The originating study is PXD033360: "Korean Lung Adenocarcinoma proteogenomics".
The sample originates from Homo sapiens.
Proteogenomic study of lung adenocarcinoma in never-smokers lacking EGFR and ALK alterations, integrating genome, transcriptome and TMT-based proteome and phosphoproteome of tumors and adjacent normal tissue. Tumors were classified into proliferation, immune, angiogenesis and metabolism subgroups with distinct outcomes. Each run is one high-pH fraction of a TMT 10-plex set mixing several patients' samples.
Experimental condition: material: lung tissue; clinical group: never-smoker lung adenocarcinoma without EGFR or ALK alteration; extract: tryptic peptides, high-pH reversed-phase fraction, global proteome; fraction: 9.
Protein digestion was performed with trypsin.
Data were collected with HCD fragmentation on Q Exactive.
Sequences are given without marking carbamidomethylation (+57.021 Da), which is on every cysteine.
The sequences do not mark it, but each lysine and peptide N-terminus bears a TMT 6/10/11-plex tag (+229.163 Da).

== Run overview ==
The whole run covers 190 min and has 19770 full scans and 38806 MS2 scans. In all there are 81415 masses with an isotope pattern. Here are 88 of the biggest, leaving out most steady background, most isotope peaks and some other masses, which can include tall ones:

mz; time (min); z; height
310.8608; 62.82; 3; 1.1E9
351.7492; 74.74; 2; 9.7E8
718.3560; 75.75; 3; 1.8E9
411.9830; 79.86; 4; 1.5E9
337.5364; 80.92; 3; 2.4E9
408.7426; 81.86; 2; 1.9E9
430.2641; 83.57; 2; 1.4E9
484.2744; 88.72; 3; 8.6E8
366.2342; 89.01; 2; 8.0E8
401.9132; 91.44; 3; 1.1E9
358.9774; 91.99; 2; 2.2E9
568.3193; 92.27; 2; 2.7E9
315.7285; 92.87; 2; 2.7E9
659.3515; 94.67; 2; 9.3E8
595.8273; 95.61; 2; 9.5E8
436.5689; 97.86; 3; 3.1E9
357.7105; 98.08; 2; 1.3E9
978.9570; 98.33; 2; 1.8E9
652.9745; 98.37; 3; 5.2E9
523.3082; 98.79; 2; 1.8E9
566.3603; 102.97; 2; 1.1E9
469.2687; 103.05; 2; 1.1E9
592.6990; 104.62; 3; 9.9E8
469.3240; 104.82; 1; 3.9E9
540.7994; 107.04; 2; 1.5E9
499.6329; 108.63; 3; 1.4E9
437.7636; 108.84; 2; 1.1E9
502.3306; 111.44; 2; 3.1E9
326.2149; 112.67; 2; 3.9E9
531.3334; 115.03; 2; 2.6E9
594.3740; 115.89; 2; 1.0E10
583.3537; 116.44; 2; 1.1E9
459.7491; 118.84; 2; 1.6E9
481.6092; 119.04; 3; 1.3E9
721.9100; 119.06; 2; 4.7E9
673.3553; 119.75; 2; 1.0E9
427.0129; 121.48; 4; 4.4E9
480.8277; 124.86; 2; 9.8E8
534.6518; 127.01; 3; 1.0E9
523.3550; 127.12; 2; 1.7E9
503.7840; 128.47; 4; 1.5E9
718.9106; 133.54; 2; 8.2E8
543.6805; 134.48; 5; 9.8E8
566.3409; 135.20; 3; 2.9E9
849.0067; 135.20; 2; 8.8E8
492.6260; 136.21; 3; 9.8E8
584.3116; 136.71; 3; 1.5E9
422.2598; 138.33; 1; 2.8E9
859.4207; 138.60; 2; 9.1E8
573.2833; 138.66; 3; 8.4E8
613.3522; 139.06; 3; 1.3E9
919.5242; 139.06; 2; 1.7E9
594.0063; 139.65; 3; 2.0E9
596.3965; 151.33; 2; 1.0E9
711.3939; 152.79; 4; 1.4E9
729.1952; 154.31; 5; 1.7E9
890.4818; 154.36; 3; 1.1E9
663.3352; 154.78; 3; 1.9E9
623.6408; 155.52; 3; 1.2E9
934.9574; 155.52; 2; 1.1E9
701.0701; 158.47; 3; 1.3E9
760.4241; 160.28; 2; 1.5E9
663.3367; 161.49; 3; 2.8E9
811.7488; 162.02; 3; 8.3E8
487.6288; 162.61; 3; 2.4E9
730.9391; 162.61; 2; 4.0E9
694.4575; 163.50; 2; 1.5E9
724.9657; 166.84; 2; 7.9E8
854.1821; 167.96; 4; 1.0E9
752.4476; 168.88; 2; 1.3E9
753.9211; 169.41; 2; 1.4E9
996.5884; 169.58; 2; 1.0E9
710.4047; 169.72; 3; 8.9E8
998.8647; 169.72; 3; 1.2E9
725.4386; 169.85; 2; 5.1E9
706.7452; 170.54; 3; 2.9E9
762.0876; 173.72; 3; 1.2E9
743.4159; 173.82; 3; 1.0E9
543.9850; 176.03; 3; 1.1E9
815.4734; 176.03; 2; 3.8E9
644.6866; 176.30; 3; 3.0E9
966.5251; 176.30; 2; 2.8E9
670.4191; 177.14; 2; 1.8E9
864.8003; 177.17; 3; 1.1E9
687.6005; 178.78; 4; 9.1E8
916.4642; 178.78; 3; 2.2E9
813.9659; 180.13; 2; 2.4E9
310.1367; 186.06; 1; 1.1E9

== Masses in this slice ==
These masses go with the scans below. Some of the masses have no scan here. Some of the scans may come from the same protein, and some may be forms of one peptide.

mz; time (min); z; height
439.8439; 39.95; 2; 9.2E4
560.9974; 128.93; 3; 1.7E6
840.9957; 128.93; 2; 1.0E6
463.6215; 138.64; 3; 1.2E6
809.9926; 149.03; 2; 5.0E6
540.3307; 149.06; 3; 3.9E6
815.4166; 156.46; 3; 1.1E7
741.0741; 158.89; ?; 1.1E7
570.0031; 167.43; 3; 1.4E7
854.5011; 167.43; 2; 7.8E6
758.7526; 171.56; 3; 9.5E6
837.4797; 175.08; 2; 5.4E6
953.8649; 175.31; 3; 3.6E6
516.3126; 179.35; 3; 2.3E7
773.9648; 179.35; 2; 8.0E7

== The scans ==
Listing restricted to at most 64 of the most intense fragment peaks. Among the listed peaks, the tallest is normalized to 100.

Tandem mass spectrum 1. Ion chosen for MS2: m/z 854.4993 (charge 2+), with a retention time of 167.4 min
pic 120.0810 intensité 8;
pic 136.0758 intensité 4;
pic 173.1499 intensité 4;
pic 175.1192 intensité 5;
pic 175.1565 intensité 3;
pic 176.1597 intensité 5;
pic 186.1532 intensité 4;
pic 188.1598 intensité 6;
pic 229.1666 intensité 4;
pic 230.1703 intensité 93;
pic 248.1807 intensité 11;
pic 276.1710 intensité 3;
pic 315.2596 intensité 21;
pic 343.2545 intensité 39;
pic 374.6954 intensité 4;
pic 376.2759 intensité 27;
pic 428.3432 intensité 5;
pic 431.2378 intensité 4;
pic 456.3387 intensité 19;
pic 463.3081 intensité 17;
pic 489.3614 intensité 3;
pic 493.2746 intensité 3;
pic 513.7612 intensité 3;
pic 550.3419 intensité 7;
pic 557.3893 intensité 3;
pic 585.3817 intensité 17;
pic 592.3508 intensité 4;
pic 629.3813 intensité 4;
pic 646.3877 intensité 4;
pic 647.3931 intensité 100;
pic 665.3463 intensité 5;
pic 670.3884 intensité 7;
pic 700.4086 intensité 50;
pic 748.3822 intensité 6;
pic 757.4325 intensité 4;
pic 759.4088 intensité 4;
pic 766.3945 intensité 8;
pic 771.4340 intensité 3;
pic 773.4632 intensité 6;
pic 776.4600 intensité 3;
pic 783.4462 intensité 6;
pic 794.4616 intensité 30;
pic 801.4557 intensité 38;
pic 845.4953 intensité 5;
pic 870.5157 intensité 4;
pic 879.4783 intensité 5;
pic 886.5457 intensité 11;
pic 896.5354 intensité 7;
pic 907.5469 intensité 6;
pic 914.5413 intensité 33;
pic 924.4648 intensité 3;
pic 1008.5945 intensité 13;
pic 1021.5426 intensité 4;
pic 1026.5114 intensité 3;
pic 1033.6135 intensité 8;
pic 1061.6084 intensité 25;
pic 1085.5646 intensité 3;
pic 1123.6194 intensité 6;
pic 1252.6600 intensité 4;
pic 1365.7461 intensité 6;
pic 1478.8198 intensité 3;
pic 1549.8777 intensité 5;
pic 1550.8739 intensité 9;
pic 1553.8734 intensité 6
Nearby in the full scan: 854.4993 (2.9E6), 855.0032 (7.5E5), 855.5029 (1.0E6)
Marked peaks: 647.39 (y4+); 230.17 (tag ion); 700.41 (b4+); 343.25 (b1+); 801.46 (b5+); 914.54 (b6+); 794.46 (y5+); 376.28 (y1+); 1061.61 (b7+); 315.26 (a1+); 456.34 (b2+); 463.31 (y2+); 585.38 (b3+); 1008.59 (y7+); 886.55 (a6+); 1033.61 (a7+); 120.08 (F immonium); 896.54 (b6-H2O+); 550.34 (y3+); 907.55 (y6+); 1365.75 (y10+); 783.45 (b5-H2O+); 1123.62 (y8+); 773.46 (a5+); 845.50 (prec-H2O++); 428.34 (a2+); 1252.66 (y9+); 629.38 (y4-H2O+); 557.39 (a3+)
What it could be:
  LLEDTLFPSSK (0.99)

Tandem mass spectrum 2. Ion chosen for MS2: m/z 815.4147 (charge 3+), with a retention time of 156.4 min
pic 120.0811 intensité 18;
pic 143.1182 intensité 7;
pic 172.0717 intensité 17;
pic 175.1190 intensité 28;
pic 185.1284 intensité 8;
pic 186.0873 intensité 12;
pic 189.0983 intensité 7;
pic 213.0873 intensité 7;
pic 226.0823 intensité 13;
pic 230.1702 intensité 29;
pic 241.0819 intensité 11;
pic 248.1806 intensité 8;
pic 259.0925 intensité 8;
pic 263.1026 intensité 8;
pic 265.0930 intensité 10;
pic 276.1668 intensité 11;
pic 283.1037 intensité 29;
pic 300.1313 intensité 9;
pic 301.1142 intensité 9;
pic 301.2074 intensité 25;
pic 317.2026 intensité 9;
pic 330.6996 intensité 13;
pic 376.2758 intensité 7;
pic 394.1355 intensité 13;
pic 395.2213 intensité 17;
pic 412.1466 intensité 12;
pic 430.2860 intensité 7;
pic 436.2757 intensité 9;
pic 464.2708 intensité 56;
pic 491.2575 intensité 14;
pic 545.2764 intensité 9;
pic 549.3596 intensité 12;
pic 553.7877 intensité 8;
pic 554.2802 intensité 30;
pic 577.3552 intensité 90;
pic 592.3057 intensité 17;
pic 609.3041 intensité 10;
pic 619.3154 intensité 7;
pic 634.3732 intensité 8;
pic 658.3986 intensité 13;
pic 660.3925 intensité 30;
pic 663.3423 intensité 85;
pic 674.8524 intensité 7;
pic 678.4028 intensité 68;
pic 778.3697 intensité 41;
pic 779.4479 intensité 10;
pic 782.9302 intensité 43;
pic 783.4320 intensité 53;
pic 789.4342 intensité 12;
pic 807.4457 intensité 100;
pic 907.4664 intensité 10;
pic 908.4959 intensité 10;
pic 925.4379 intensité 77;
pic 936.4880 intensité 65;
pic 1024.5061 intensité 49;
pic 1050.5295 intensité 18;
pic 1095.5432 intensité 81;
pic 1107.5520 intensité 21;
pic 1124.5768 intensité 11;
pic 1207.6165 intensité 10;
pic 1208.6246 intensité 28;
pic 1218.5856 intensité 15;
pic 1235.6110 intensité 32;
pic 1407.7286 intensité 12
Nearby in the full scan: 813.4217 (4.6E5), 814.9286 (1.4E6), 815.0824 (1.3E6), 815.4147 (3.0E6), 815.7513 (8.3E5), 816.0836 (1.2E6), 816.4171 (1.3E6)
Marked peaks: 807.45 (b5+); 577.36 (b3+); 663.34 (y6+); 1095.54 (y10+); 925.44 (y8+); 678.40 (b4+); 936.49 (b6+); 464.27 (b2+); 1024.51 (y9+); 778.37 (y7+); 1235.61 (b9+); 660.39 (b4-H2O+); 283.10 (internal-ENG-H2O); 230.17 (tag ion); 175.12 (y1+); 1208.62 (y11+); 301.21 (b1+); 1107.55 (b8+); 120.08 (F immonium); 1050.53 (b7+); 592.31 (y5+); 172.07 (internal-NG); 1218.59 (b9-NH3+); 491.26 (y4+); 789.43 (b5-H2O+); 186.09 (internal-GQ); 549.36 (a3+); 241.08 (internal-EE-H2O); 276.17 (y2+); 779.45 (a5+); 908.50 (a6+); 1207.62 (a9+); 300.13 (internal-NGQ); 301.11 (internal-ENG); 436.28 (a2+); 263.10 (internal-FD); 185.13 (internal-IA); 259.09 (internal-EE)
What it could be:
  AYLTEENGQIAVFDATNTTR as its M+1 isotope (0.99)

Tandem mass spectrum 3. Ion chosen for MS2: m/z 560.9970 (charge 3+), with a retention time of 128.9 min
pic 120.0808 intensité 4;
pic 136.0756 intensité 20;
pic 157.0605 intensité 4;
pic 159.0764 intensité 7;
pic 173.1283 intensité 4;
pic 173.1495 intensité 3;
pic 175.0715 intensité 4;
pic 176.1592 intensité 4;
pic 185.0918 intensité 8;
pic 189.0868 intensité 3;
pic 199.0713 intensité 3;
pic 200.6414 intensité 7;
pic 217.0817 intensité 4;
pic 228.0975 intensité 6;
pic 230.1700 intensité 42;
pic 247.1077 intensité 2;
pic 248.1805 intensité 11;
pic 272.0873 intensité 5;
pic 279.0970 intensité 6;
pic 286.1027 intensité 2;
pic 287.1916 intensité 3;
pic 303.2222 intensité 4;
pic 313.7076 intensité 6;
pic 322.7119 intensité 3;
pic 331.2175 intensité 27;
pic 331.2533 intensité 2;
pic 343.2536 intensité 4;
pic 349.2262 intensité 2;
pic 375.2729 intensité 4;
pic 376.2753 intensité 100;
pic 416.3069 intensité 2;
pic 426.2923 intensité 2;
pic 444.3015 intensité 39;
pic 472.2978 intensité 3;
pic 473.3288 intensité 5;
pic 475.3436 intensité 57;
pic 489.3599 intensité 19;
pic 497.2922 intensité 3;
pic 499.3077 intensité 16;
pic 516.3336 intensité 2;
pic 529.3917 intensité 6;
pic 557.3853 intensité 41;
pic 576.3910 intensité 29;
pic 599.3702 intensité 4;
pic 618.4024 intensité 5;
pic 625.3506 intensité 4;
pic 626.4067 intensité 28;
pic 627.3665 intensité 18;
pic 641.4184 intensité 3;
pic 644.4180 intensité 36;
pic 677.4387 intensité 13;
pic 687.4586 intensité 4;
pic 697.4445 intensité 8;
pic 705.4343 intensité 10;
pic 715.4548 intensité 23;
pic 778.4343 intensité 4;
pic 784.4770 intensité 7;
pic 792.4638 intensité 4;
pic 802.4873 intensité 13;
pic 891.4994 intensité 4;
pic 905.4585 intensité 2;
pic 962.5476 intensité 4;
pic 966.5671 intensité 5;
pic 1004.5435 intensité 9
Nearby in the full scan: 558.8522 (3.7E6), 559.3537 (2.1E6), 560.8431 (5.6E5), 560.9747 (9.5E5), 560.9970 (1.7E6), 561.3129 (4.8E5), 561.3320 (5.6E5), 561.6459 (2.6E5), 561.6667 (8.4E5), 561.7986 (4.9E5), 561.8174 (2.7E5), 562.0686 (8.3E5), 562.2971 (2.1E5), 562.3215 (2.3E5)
Marked peaks: 376.28 (y1+); 475.34 (y2+); 230.17 (tag ion); 557.39 (b3+); 444.30 (b2+); 644.42 (b4+); 576.39 (y3+); 626.41 (b4-H2O+); 331.22 (b1+); 715.45 (b5+); 677.44 (y4+); 802.49 (b6+); 1004.54 (b8+); 697.44 (b5-H2O+); 159.08 (internal-SA); 784.48 (b6-H2O+); 529.39 (a3+); 157.06 (internal-SS-H2O); 217.08 (internal-DT); 303.22 (a1+); 792.46 (y5+); 687.46 (a5+); 175.07 (internal-SS); 189.09 (internal-DT-CO); 199.07 (internal-DT-H2O); 426.29 (b2-H2O+); 416.31 (a2+)
What it could be:
  TLISASSDTTVK (0.99)

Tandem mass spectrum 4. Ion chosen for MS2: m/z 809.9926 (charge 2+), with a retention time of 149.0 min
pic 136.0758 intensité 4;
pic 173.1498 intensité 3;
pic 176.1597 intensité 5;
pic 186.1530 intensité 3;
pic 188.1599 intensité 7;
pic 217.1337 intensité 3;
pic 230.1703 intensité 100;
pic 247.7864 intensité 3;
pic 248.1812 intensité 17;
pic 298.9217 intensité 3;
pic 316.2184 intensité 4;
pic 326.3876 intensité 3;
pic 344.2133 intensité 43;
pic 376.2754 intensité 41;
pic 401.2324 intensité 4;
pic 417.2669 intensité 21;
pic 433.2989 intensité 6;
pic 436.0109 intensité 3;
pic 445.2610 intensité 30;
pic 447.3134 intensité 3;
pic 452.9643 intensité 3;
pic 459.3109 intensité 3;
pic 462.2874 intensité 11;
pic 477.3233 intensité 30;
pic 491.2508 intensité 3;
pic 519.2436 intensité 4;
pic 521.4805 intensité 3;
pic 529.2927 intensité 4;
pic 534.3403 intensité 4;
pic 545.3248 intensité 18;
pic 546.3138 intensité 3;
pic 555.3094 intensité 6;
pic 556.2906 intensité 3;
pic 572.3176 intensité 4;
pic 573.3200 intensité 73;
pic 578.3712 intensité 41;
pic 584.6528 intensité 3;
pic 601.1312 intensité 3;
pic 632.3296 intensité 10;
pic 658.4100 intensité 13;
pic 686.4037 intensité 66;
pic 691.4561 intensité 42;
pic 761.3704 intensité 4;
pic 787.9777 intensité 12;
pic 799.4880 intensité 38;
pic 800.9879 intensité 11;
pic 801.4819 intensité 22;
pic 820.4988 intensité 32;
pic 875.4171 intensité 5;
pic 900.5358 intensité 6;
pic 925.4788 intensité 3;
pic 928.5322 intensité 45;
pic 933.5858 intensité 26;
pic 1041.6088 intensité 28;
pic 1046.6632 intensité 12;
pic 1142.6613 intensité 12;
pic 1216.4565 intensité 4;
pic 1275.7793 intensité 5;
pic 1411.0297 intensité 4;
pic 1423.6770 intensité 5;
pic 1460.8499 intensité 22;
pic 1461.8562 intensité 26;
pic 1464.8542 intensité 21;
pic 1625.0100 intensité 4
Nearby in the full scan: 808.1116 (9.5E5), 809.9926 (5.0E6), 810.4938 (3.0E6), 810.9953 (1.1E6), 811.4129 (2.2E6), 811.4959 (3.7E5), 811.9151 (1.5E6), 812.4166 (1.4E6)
Marked peaks: 230.17 (tag ion); 573.32 (b3+); 686.40 (b4+); 928.53 (b6+); 344.21 (b1+); 691.46 (y4+); 376.28 (y1+); 578.37 (y3+); 799.49 (b5+); 820.50 (y5+); 445.26 (b2+); 477.32 (y2+); 1041.61 (b7+); 933.59 (y6+); 801.48 (prec-NH3++); 417.27 (a2+); 545.32 (a3+); 658.41 (a4+); 1046.66 (y7+); 1142.66 (b8+); 800.99 (prec-H2O++); 900.54 (a6+); 555.31 (b3-H2O+); 1275.78 (y9+); 316.22 (a1+); 556.29 (b3-NH3+); 459.31 (y2-H2O+)
What it could be:
  NTQLLELTTK (0.99)

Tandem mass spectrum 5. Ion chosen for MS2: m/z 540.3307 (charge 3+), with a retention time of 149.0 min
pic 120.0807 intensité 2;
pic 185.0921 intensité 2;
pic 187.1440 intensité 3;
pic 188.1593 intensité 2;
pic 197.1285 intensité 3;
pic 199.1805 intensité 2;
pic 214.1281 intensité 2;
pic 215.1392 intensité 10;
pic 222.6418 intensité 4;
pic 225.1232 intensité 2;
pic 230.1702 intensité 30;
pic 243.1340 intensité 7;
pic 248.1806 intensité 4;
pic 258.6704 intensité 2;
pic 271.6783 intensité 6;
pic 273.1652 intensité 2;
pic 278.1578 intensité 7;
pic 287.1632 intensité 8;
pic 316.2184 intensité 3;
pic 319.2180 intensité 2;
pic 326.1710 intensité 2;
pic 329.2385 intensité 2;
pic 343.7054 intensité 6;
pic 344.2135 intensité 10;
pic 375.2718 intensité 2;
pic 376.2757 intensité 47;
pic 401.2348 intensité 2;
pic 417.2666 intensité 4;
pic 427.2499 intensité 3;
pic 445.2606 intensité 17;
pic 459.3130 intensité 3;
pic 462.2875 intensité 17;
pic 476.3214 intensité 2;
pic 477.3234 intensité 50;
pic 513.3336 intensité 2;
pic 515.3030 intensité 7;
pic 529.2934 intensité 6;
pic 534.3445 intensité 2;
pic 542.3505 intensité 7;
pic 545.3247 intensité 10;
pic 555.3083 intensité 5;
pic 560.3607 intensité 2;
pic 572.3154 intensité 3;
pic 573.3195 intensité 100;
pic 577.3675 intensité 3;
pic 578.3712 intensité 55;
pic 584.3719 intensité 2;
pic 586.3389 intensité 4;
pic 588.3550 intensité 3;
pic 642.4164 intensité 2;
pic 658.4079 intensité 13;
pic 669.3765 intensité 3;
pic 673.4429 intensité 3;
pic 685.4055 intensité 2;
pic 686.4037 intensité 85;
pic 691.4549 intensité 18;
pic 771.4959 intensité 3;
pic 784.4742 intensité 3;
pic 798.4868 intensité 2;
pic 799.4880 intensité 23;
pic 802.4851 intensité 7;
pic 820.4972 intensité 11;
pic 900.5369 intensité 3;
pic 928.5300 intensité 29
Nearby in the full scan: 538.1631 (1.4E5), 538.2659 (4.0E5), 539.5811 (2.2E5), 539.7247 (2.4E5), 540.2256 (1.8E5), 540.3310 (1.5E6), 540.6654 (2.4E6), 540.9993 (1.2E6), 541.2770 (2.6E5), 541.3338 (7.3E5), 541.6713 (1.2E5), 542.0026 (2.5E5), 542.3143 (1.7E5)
The same neutral mass as scan 4, in a different charge state and at about the same time. Recurring here: scan 4's b4+, b5+, b6+, y1+, y2+, y3+, y4+ and y5+.
Marked peaks: 573.32 (b3+); 686.40 (b4+); 578.37 (y3+); 477.32 (y2+); 376.28 (y1+); 230.17 (tag ion); 928.53 (b6+); 799.49 (b5+); 691.45 (y4+); 445.26 (b2+); 658.41 (a4+); 820.50 (y5+); 215.14 (internal-LT); 344.21 (b1+); 545.32 (a3+); 243.13 (internal-LE); 802.49 (y5-H2O+); 555.31 (b3-H2O+); 417.27 (a2+); 197.13 (internal-LT-H2O); 900.54 (a6+); 427.25 (b2-H2O+); 673.44 (y4-H2O+); 669.38 (b4-NH3+); 316.22 (a1+); 459.31 (y2-H2O+); 771.50 (a5+); 187.14 (internal-LT-CO); 560.36 (y3-H2O+); 225.12 (internal-LE-H2O)
What it could be:
  NTQLLELTTK (0.99)

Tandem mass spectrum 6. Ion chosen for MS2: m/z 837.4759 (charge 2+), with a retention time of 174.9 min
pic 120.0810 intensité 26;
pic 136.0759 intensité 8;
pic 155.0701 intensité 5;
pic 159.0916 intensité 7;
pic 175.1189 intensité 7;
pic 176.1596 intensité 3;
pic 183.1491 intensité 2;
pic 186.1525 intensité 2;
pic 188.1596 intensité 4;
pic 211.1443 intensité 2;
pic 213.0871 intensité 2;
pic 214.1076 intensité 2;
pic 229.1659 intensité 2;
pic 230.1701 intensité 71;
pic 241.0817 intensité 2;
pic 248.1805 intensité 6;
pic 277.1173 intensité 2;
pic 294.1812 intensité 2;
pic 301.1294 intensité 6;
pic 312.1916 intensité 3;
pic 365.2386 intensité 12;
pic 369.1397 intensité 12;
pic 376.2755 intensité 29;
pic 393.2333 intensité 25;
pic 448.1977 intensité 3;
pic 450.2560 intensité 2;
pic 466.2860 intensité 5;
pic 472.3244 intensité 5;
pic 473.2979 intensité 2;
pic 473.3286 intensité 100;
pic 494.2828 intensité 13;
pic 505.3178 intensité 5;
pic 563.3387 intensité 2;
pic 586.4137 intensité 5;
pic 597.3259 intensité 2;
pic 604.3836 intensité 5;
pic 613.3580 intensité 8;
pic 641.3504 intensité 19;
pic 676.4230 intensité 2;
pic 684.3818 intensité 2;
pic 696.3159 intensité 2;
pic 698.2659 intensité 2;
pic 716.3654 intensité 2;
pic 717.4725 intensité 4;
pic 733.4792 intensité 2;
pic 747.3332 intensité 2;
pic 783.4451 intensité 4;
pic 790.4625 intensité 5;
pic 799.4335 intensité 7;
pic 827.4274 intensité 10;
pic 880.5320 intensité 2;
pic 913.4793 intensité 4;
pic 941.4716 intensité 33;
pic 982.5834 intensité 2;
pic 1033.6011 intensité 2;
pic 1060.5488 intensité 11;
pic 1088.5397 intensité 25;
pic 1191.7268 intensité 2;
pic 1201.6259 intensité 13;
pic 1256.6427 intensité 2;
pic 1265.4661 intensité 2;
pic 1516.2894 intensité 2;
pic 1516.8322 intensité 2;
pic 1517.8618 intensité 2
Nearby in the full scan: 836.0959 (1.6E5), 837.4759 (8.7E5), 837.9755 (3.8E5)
Marked peaks: 473.33 (y2+); 230.17 (tag ion); 941.47 (b5+); 376.28 (y1+); 120.08 (F immonium); 1088.54 (b6+); 393.23 (b1+); 641.35 (b3+); 494.28 (b2+); 1201.63 (b7+); 365.24 (a1+); 1060.55 (a6+); 827.43 (b4+); 613.36 (a3+); 136.08 (Y immonium); 159.09 (W immonium); 799.43 (a4+); 301.13 (internal-WN); 466.29 (a2+); 586.41 (y3+); 913.48 (a5+); 448.20 (internal-FWN); 733.48 (y4+); 211.14 (internal-IP); 1033.60 (y6+); 183.15 (internal-IP-CO)
What it could be:
  YTFWNFIPK (0.99)

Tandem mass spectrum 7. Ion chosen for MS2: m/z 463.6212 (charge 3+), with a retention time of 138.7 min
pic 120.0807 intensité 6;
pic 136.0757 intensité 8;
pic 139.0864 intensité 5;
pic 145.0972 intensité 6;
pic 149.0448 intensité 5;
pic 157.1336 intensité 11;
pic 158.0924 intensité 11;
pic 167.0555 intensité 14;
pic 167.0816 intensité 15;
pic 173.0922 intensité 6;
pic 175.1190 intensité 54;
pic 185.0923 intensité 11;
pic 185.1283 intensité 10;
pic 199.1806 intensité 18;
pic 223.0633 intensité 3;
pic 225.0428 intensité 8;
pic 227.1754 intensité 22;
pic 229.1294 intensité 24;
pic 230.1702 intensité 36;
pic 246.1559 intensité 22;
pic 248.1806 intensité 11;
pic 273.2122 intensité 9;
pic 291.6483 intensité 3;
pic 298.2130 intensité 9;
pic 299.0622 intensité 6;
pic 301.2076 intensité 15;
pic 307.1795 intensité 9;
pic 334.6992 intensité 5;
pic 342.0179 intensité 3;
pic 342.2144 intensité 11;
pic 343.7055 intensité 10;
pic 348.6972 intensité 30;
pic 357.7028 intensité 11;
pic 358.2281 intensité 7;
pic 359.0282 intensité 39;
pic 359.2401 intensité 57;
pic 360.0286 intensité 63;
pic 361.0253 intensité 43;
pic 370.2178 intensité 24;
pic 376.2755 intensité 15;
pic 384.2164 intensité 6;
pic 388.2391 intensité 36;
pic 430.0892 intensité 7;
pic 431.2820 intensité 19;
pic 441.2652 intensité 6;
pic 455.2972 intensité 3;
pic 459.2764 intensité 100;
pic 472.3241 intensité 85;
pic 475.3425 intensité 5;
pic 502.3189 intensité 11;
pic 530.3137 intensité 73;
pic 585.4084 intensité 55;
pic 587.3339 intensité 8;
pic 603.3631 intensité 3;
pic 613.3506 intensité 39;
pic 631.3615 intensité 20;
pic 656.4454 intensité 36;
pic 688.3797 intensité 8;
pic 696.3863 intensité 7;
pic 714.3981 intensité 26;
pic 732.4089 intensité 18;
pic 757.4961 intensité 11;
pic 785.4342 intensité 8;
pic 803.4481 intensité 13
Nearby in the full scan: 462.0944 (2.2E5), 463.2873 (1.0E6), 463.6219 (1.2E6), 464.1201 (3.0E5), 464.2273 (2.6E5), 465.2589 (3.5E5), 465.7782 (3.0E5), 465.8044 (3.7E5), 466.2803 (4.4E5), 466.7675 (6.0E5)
Marked peaks: -
What it could be: none found

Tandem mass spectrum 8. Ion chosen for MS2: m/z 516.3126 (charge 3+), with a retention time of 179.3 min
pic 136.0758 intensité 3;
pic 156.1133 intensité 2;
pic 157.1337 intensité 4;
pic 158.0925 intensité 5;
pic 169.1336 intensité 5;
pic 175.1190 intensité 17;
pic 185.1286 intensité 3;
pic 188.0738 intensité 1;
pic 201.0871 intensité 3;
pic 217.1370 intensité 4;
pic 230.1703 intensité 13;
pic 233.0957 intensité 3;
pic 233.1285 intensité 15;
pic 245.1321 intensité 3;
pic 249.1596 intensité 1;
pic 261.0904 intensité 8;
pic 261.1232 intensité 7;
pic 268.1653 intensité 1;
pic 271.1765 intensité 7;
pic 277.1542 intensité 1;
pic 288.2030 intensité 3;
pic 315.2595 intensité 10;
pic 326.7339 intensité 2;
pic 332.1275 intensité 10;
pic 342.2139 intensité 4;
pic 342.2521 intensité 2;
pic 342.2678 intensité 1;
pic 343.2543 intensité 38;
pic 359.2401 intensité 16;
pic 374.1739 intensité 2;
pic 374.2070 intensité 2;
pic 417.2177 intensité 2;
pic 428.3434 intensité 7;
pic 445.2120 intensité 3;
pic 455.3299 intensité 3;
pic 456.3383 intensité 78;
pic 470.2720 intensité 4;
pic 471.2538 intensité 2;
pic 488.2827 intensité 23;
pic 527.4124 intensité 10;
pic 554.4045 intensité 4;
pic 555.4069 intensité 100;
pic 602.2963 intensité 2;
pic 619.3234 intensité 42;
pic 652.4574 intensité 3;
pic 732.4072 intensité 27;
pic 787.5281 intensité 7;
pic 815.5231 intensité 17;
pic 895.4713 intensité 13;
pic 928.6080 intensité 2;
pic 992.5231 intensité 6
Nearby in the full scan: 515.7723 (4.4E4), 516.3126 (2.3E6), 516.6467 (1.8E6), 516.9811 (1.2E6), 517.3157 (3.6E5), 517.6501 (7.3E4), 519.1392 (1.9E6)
Marked peaks: 555.41 (b3+); 456.34 (b2+); 619.32 (y5+); 343.25 (b1+); 732.41 (y6+); 488.28 (y4+); 175.12 (y1+); 815.52 (b5+); 359.24 (y3+); 233.13 (internal-PY-CO); 895.47 (y7+); 230.17 (tag ion); 315.26 (a1+); 527.41 (a3+); 332.13 (internal-MEA); 261.09 (internal-ME); 428.34 (a2+); 261.12 (internal-PY); 271.18 (y2-NH3+); 787.53 (a5+); 992.52 (y8+); 158.09 (y1-NH3+); 217.14 (internal-LM-CO); 157.13 (internal-AI-CO); 342.21 (y3-NH3+); 470.27 (y4-H2O+); 288.20 (y2+); 245.13 (internal-LM); 136.08 (Y immonium); 445.21 (internal-LMEA); 652.46 (b4+); 233.10 (internal-ME-CO); 201.09 (internal-EA); 185.13 (internal-AI); 602.30 (y5-NH3+); 374.21 (internal-PYL); 374.17 (internal-LME); 471.25 (y4-NH3+); 928.61 (b6+); 277.15 (internal-YL); 249.16 (internal-YL-CO)
What it could be:
  LLVPYLMEAIR (0.99)

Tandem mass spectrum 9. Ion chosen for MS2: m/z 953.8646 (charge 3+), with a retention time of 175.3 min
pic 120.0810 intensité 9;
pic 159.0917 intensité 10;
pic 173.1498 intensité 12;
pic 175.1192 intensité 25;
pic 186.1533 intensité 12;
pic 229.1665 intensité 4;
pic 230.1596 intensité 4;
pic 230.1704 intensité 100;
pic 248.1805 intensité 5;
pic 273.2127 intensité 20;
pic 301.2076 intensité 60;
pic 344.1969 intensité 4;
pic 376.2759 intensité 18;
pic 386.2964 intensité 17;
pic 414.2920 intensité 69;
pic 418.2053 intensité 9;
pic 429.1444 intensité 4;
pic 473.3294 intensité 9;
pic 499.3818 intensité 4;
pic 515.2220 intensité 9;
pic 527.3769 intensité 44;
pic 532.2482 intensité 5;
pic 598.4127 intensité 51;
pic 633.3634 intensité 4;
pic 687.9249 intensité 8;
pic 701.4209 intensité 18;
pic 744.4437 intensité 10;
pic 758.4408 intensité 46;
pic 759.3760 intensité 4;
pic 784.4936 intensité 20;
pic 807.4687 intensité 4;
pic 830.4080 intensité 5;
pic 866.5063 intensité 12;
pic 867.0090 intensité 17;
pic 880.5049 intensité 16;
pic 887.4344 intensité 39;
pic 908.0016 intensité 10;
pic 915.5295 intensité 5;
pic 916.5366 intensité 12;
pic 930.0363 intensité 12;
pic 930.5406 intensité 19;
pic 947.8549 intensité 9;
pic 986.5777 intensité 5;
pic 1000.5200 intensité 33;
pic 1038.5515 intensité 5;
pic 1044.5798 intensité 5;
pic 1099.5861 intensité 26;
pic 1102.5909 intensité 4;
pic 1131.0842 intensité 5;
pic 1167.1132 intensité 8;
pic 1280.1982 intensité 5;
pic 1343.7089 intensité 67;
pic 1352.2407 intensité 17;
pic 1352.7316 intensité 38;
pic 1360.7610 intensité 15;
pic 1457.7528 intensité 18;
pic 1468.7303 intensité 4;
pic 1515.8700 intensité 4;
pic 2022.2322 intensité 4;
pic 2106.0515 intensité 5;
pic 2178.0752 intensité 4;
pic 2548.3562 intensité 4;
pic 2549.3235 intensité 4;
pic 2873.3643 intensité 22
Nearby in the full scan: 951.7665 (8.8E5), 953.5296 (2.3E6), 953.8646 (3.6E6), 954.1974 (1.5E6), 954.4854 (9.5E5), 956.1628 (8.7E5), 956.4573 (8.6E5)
Marked peaks: 230.17 (tag ion); 414.29 (b2+); 1343.71 (y13+); 301.21 (b1+); 598.41 (b4+); 758.44 (b9++); 527.38 (b3+); 887.43 (y9+); 1000.52 (y10+); 1099.59 (y11+); 175.12 (y1+); 273.21 (a1+); 784.49 (b5+); 930.54 (b12++ M+1); 701.42 (b8++); 1457.75 (y14+); 386.30 (a2+); 880.50 (b11++); 930.04 (b12++); 916.54 (b6+ M+1); 908.00 (y15++); 159.09 (W immonium); 418.21 (y4+); 947.85 (prec-NH3+++); 120.08 (F immonium); 515.22 (y5-NH3+); 1044.58 (b7+); 915.53 (b6+); 1131.08 (y18++); 830.41 (y8+); 532.25 (y5+); 986.58 (b13++); 344.20 (internal-PFV); 499.38 (a3+); 759.38 (y7+); 1515.87 (b9+)
What it could be:
  AIIAWMEKNPFVLGANLNGGER as its M+1 isotope (0.99)

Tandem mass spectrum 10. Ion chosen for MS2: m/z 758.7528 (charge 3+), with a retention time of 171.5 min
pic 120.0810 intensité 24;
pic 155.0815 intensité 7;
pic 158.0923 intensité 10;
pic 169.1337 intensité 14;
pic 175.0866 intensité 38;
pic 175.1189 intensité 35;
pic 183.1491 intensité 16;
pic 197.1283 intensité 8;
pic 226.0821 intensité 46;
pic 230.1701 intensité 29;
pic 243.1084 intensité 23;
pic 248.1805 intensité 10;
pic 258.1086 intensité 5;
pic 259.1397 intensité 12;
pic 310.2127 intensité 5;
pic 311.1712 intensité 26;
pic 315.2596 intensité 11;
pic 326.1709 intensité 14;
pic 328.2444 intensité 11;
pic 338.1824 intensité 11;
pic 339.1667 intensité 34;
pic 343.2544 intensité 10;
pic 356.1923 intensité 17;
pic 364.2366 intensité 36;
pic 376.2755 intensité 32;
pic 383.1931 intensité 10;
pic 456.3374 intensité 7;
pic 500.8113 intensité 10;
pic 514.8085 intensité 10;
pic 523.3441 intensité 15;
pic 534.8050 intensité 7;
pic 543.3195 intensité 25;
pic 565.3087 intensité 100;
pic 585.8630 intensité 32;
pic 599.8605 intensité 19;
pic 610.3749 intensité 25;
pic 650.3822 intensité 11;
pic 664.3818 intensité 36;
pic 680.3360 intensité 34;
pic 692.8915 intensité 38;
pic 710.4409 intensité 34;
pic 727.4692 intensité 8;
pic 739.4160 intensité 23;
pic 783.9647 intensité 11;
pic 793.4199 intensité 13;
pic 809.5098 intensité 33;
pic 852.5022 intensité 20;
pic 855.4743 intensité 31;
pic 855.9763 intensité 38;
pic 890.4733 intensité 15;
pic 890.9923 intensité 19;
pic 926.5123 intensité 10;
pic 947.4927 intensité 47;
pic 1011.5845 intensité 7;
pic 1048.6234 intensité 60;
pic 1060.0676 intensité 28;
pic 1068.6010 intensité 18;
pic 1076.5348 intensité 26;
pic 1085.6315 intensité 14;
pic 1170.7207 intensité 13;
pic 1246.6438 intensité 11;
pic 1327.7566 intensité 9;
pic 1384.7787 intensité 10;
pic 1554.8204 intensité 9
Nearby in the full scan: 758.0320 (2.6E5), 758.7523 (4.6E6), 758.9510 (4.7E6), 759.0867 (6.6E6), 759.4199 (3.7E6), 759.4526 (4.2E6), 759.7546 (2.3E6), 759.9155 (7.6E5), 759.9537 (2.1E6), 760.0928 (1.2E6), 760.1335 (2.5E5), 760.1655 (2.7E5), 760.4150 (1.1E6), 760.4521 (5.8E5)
Marked peaks: 565.31 (y5+); 947.49 (y9+); 692.89 (b10++); 855.98 (b13++ M+1); 364.24 (b4++); 664.38 (b9++); 175.12 (y1+); 710.44 (b4-NH3+); 680.34 (y6+); 809.51 (b5-NH3+); 855.47 (b13++); 230.17 (tag ion); 1076.53 (y10+); 543.32 (b7++); 120.08 (F immonium); 599.86 (b8++); 890.99 (b14++); 1068.60 (b7-NH3+); 890.47 (y8+); 326.17 (internal-PID); 1085.63 (b7+); 793.42 (y7+); 259.14 (y2-NH3+); 315.26 (a1+); 1246.64 (y12+); 1384.78 (b10+); 514.81 (b6++); 343.25 (b1+); 926.51 (b15++); 158.09 (y1-NH3+); 383.19 (internal-GPID); 1327.76 (b9+); 727.47 (b4+); 1011.58 (b6-NH3+); 456.34 (b2+); 155.08 (internal-GP); 534.81 (b7-NH3++); 258.11 (internal-DAA)
What it could be:
  LIRDVW[Oxidation]GIEGPIDAAFTR (0.75)

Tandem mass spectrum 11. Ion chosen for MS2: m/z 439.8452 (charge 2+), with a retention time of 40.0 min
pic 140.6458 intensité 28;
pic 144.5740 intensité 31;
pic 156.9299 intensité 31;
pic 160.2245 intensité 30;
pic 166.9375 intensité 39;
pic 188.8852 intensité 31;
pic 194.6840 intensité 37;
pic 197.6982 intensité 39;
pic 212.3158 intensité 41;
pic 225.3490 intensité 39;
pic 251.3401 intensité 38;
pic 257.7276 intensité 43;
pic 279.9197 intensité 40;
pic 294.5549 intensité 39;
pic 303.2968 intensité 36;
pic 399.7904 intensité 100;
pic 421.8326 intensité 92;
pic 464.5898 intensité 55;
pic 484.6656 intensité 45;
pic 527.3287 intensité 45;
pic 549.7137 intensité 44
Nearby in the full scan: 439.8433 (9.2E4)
Marked peaks: -
What it could be: not identified

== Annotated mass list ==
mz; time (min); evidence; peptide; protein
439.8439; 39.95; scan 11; unlabelled; -
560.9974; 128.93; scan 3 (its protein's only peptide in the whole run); TLISASSDTTVK; WDR48 (rests on one peptide)
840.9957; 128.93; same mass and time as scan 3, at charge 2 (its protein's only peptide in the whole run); TLISASSDTTVK; WDR48 (rests on one peptide)
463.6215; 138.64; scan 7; unlabelled; -
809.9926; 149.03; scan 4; NTQLLELTTK; ATP11A
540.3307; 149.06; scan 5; NTQLLELTTK; ATP11A
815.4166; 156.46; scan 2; AYLTEENGQIAVFDATNTTR as its M+1 isotope; PFKFB2
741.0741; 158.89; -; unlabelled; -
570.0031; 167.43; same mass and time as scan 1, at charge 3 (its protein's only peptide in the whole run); LLEDTLFPSSK; CHAMP1 (rests on one peptide)
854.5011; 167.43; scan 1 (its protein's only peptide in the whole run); LLEDTLFPSSK; CHAMP1 (rests on one peptide)
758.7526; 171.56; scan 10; LIRDVW[Oxidation]GIEGPIDAAFTR (uncertain); VTN, if the peptide is right
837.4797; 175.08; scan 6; YTFWNFIPK; ATP11A
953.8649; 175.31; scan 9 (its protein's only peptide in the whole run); AIIAWMEKNPFVLGANLNGGER as its M+1 isotope; AEBP1 (rests on one peptide)
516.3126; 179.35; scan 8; LLVPYLMEAIR; HADH
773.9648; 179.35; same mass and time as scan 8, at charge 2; LLVPYLMEAIR; HADH

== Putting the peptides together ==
- Scans 4, 5 and 6: 2 peptides of Phospholipid-transporting ATPase IH (ATP11A, P98196). These scans cover residues 55-63 and 707-716 of its 1134 residues.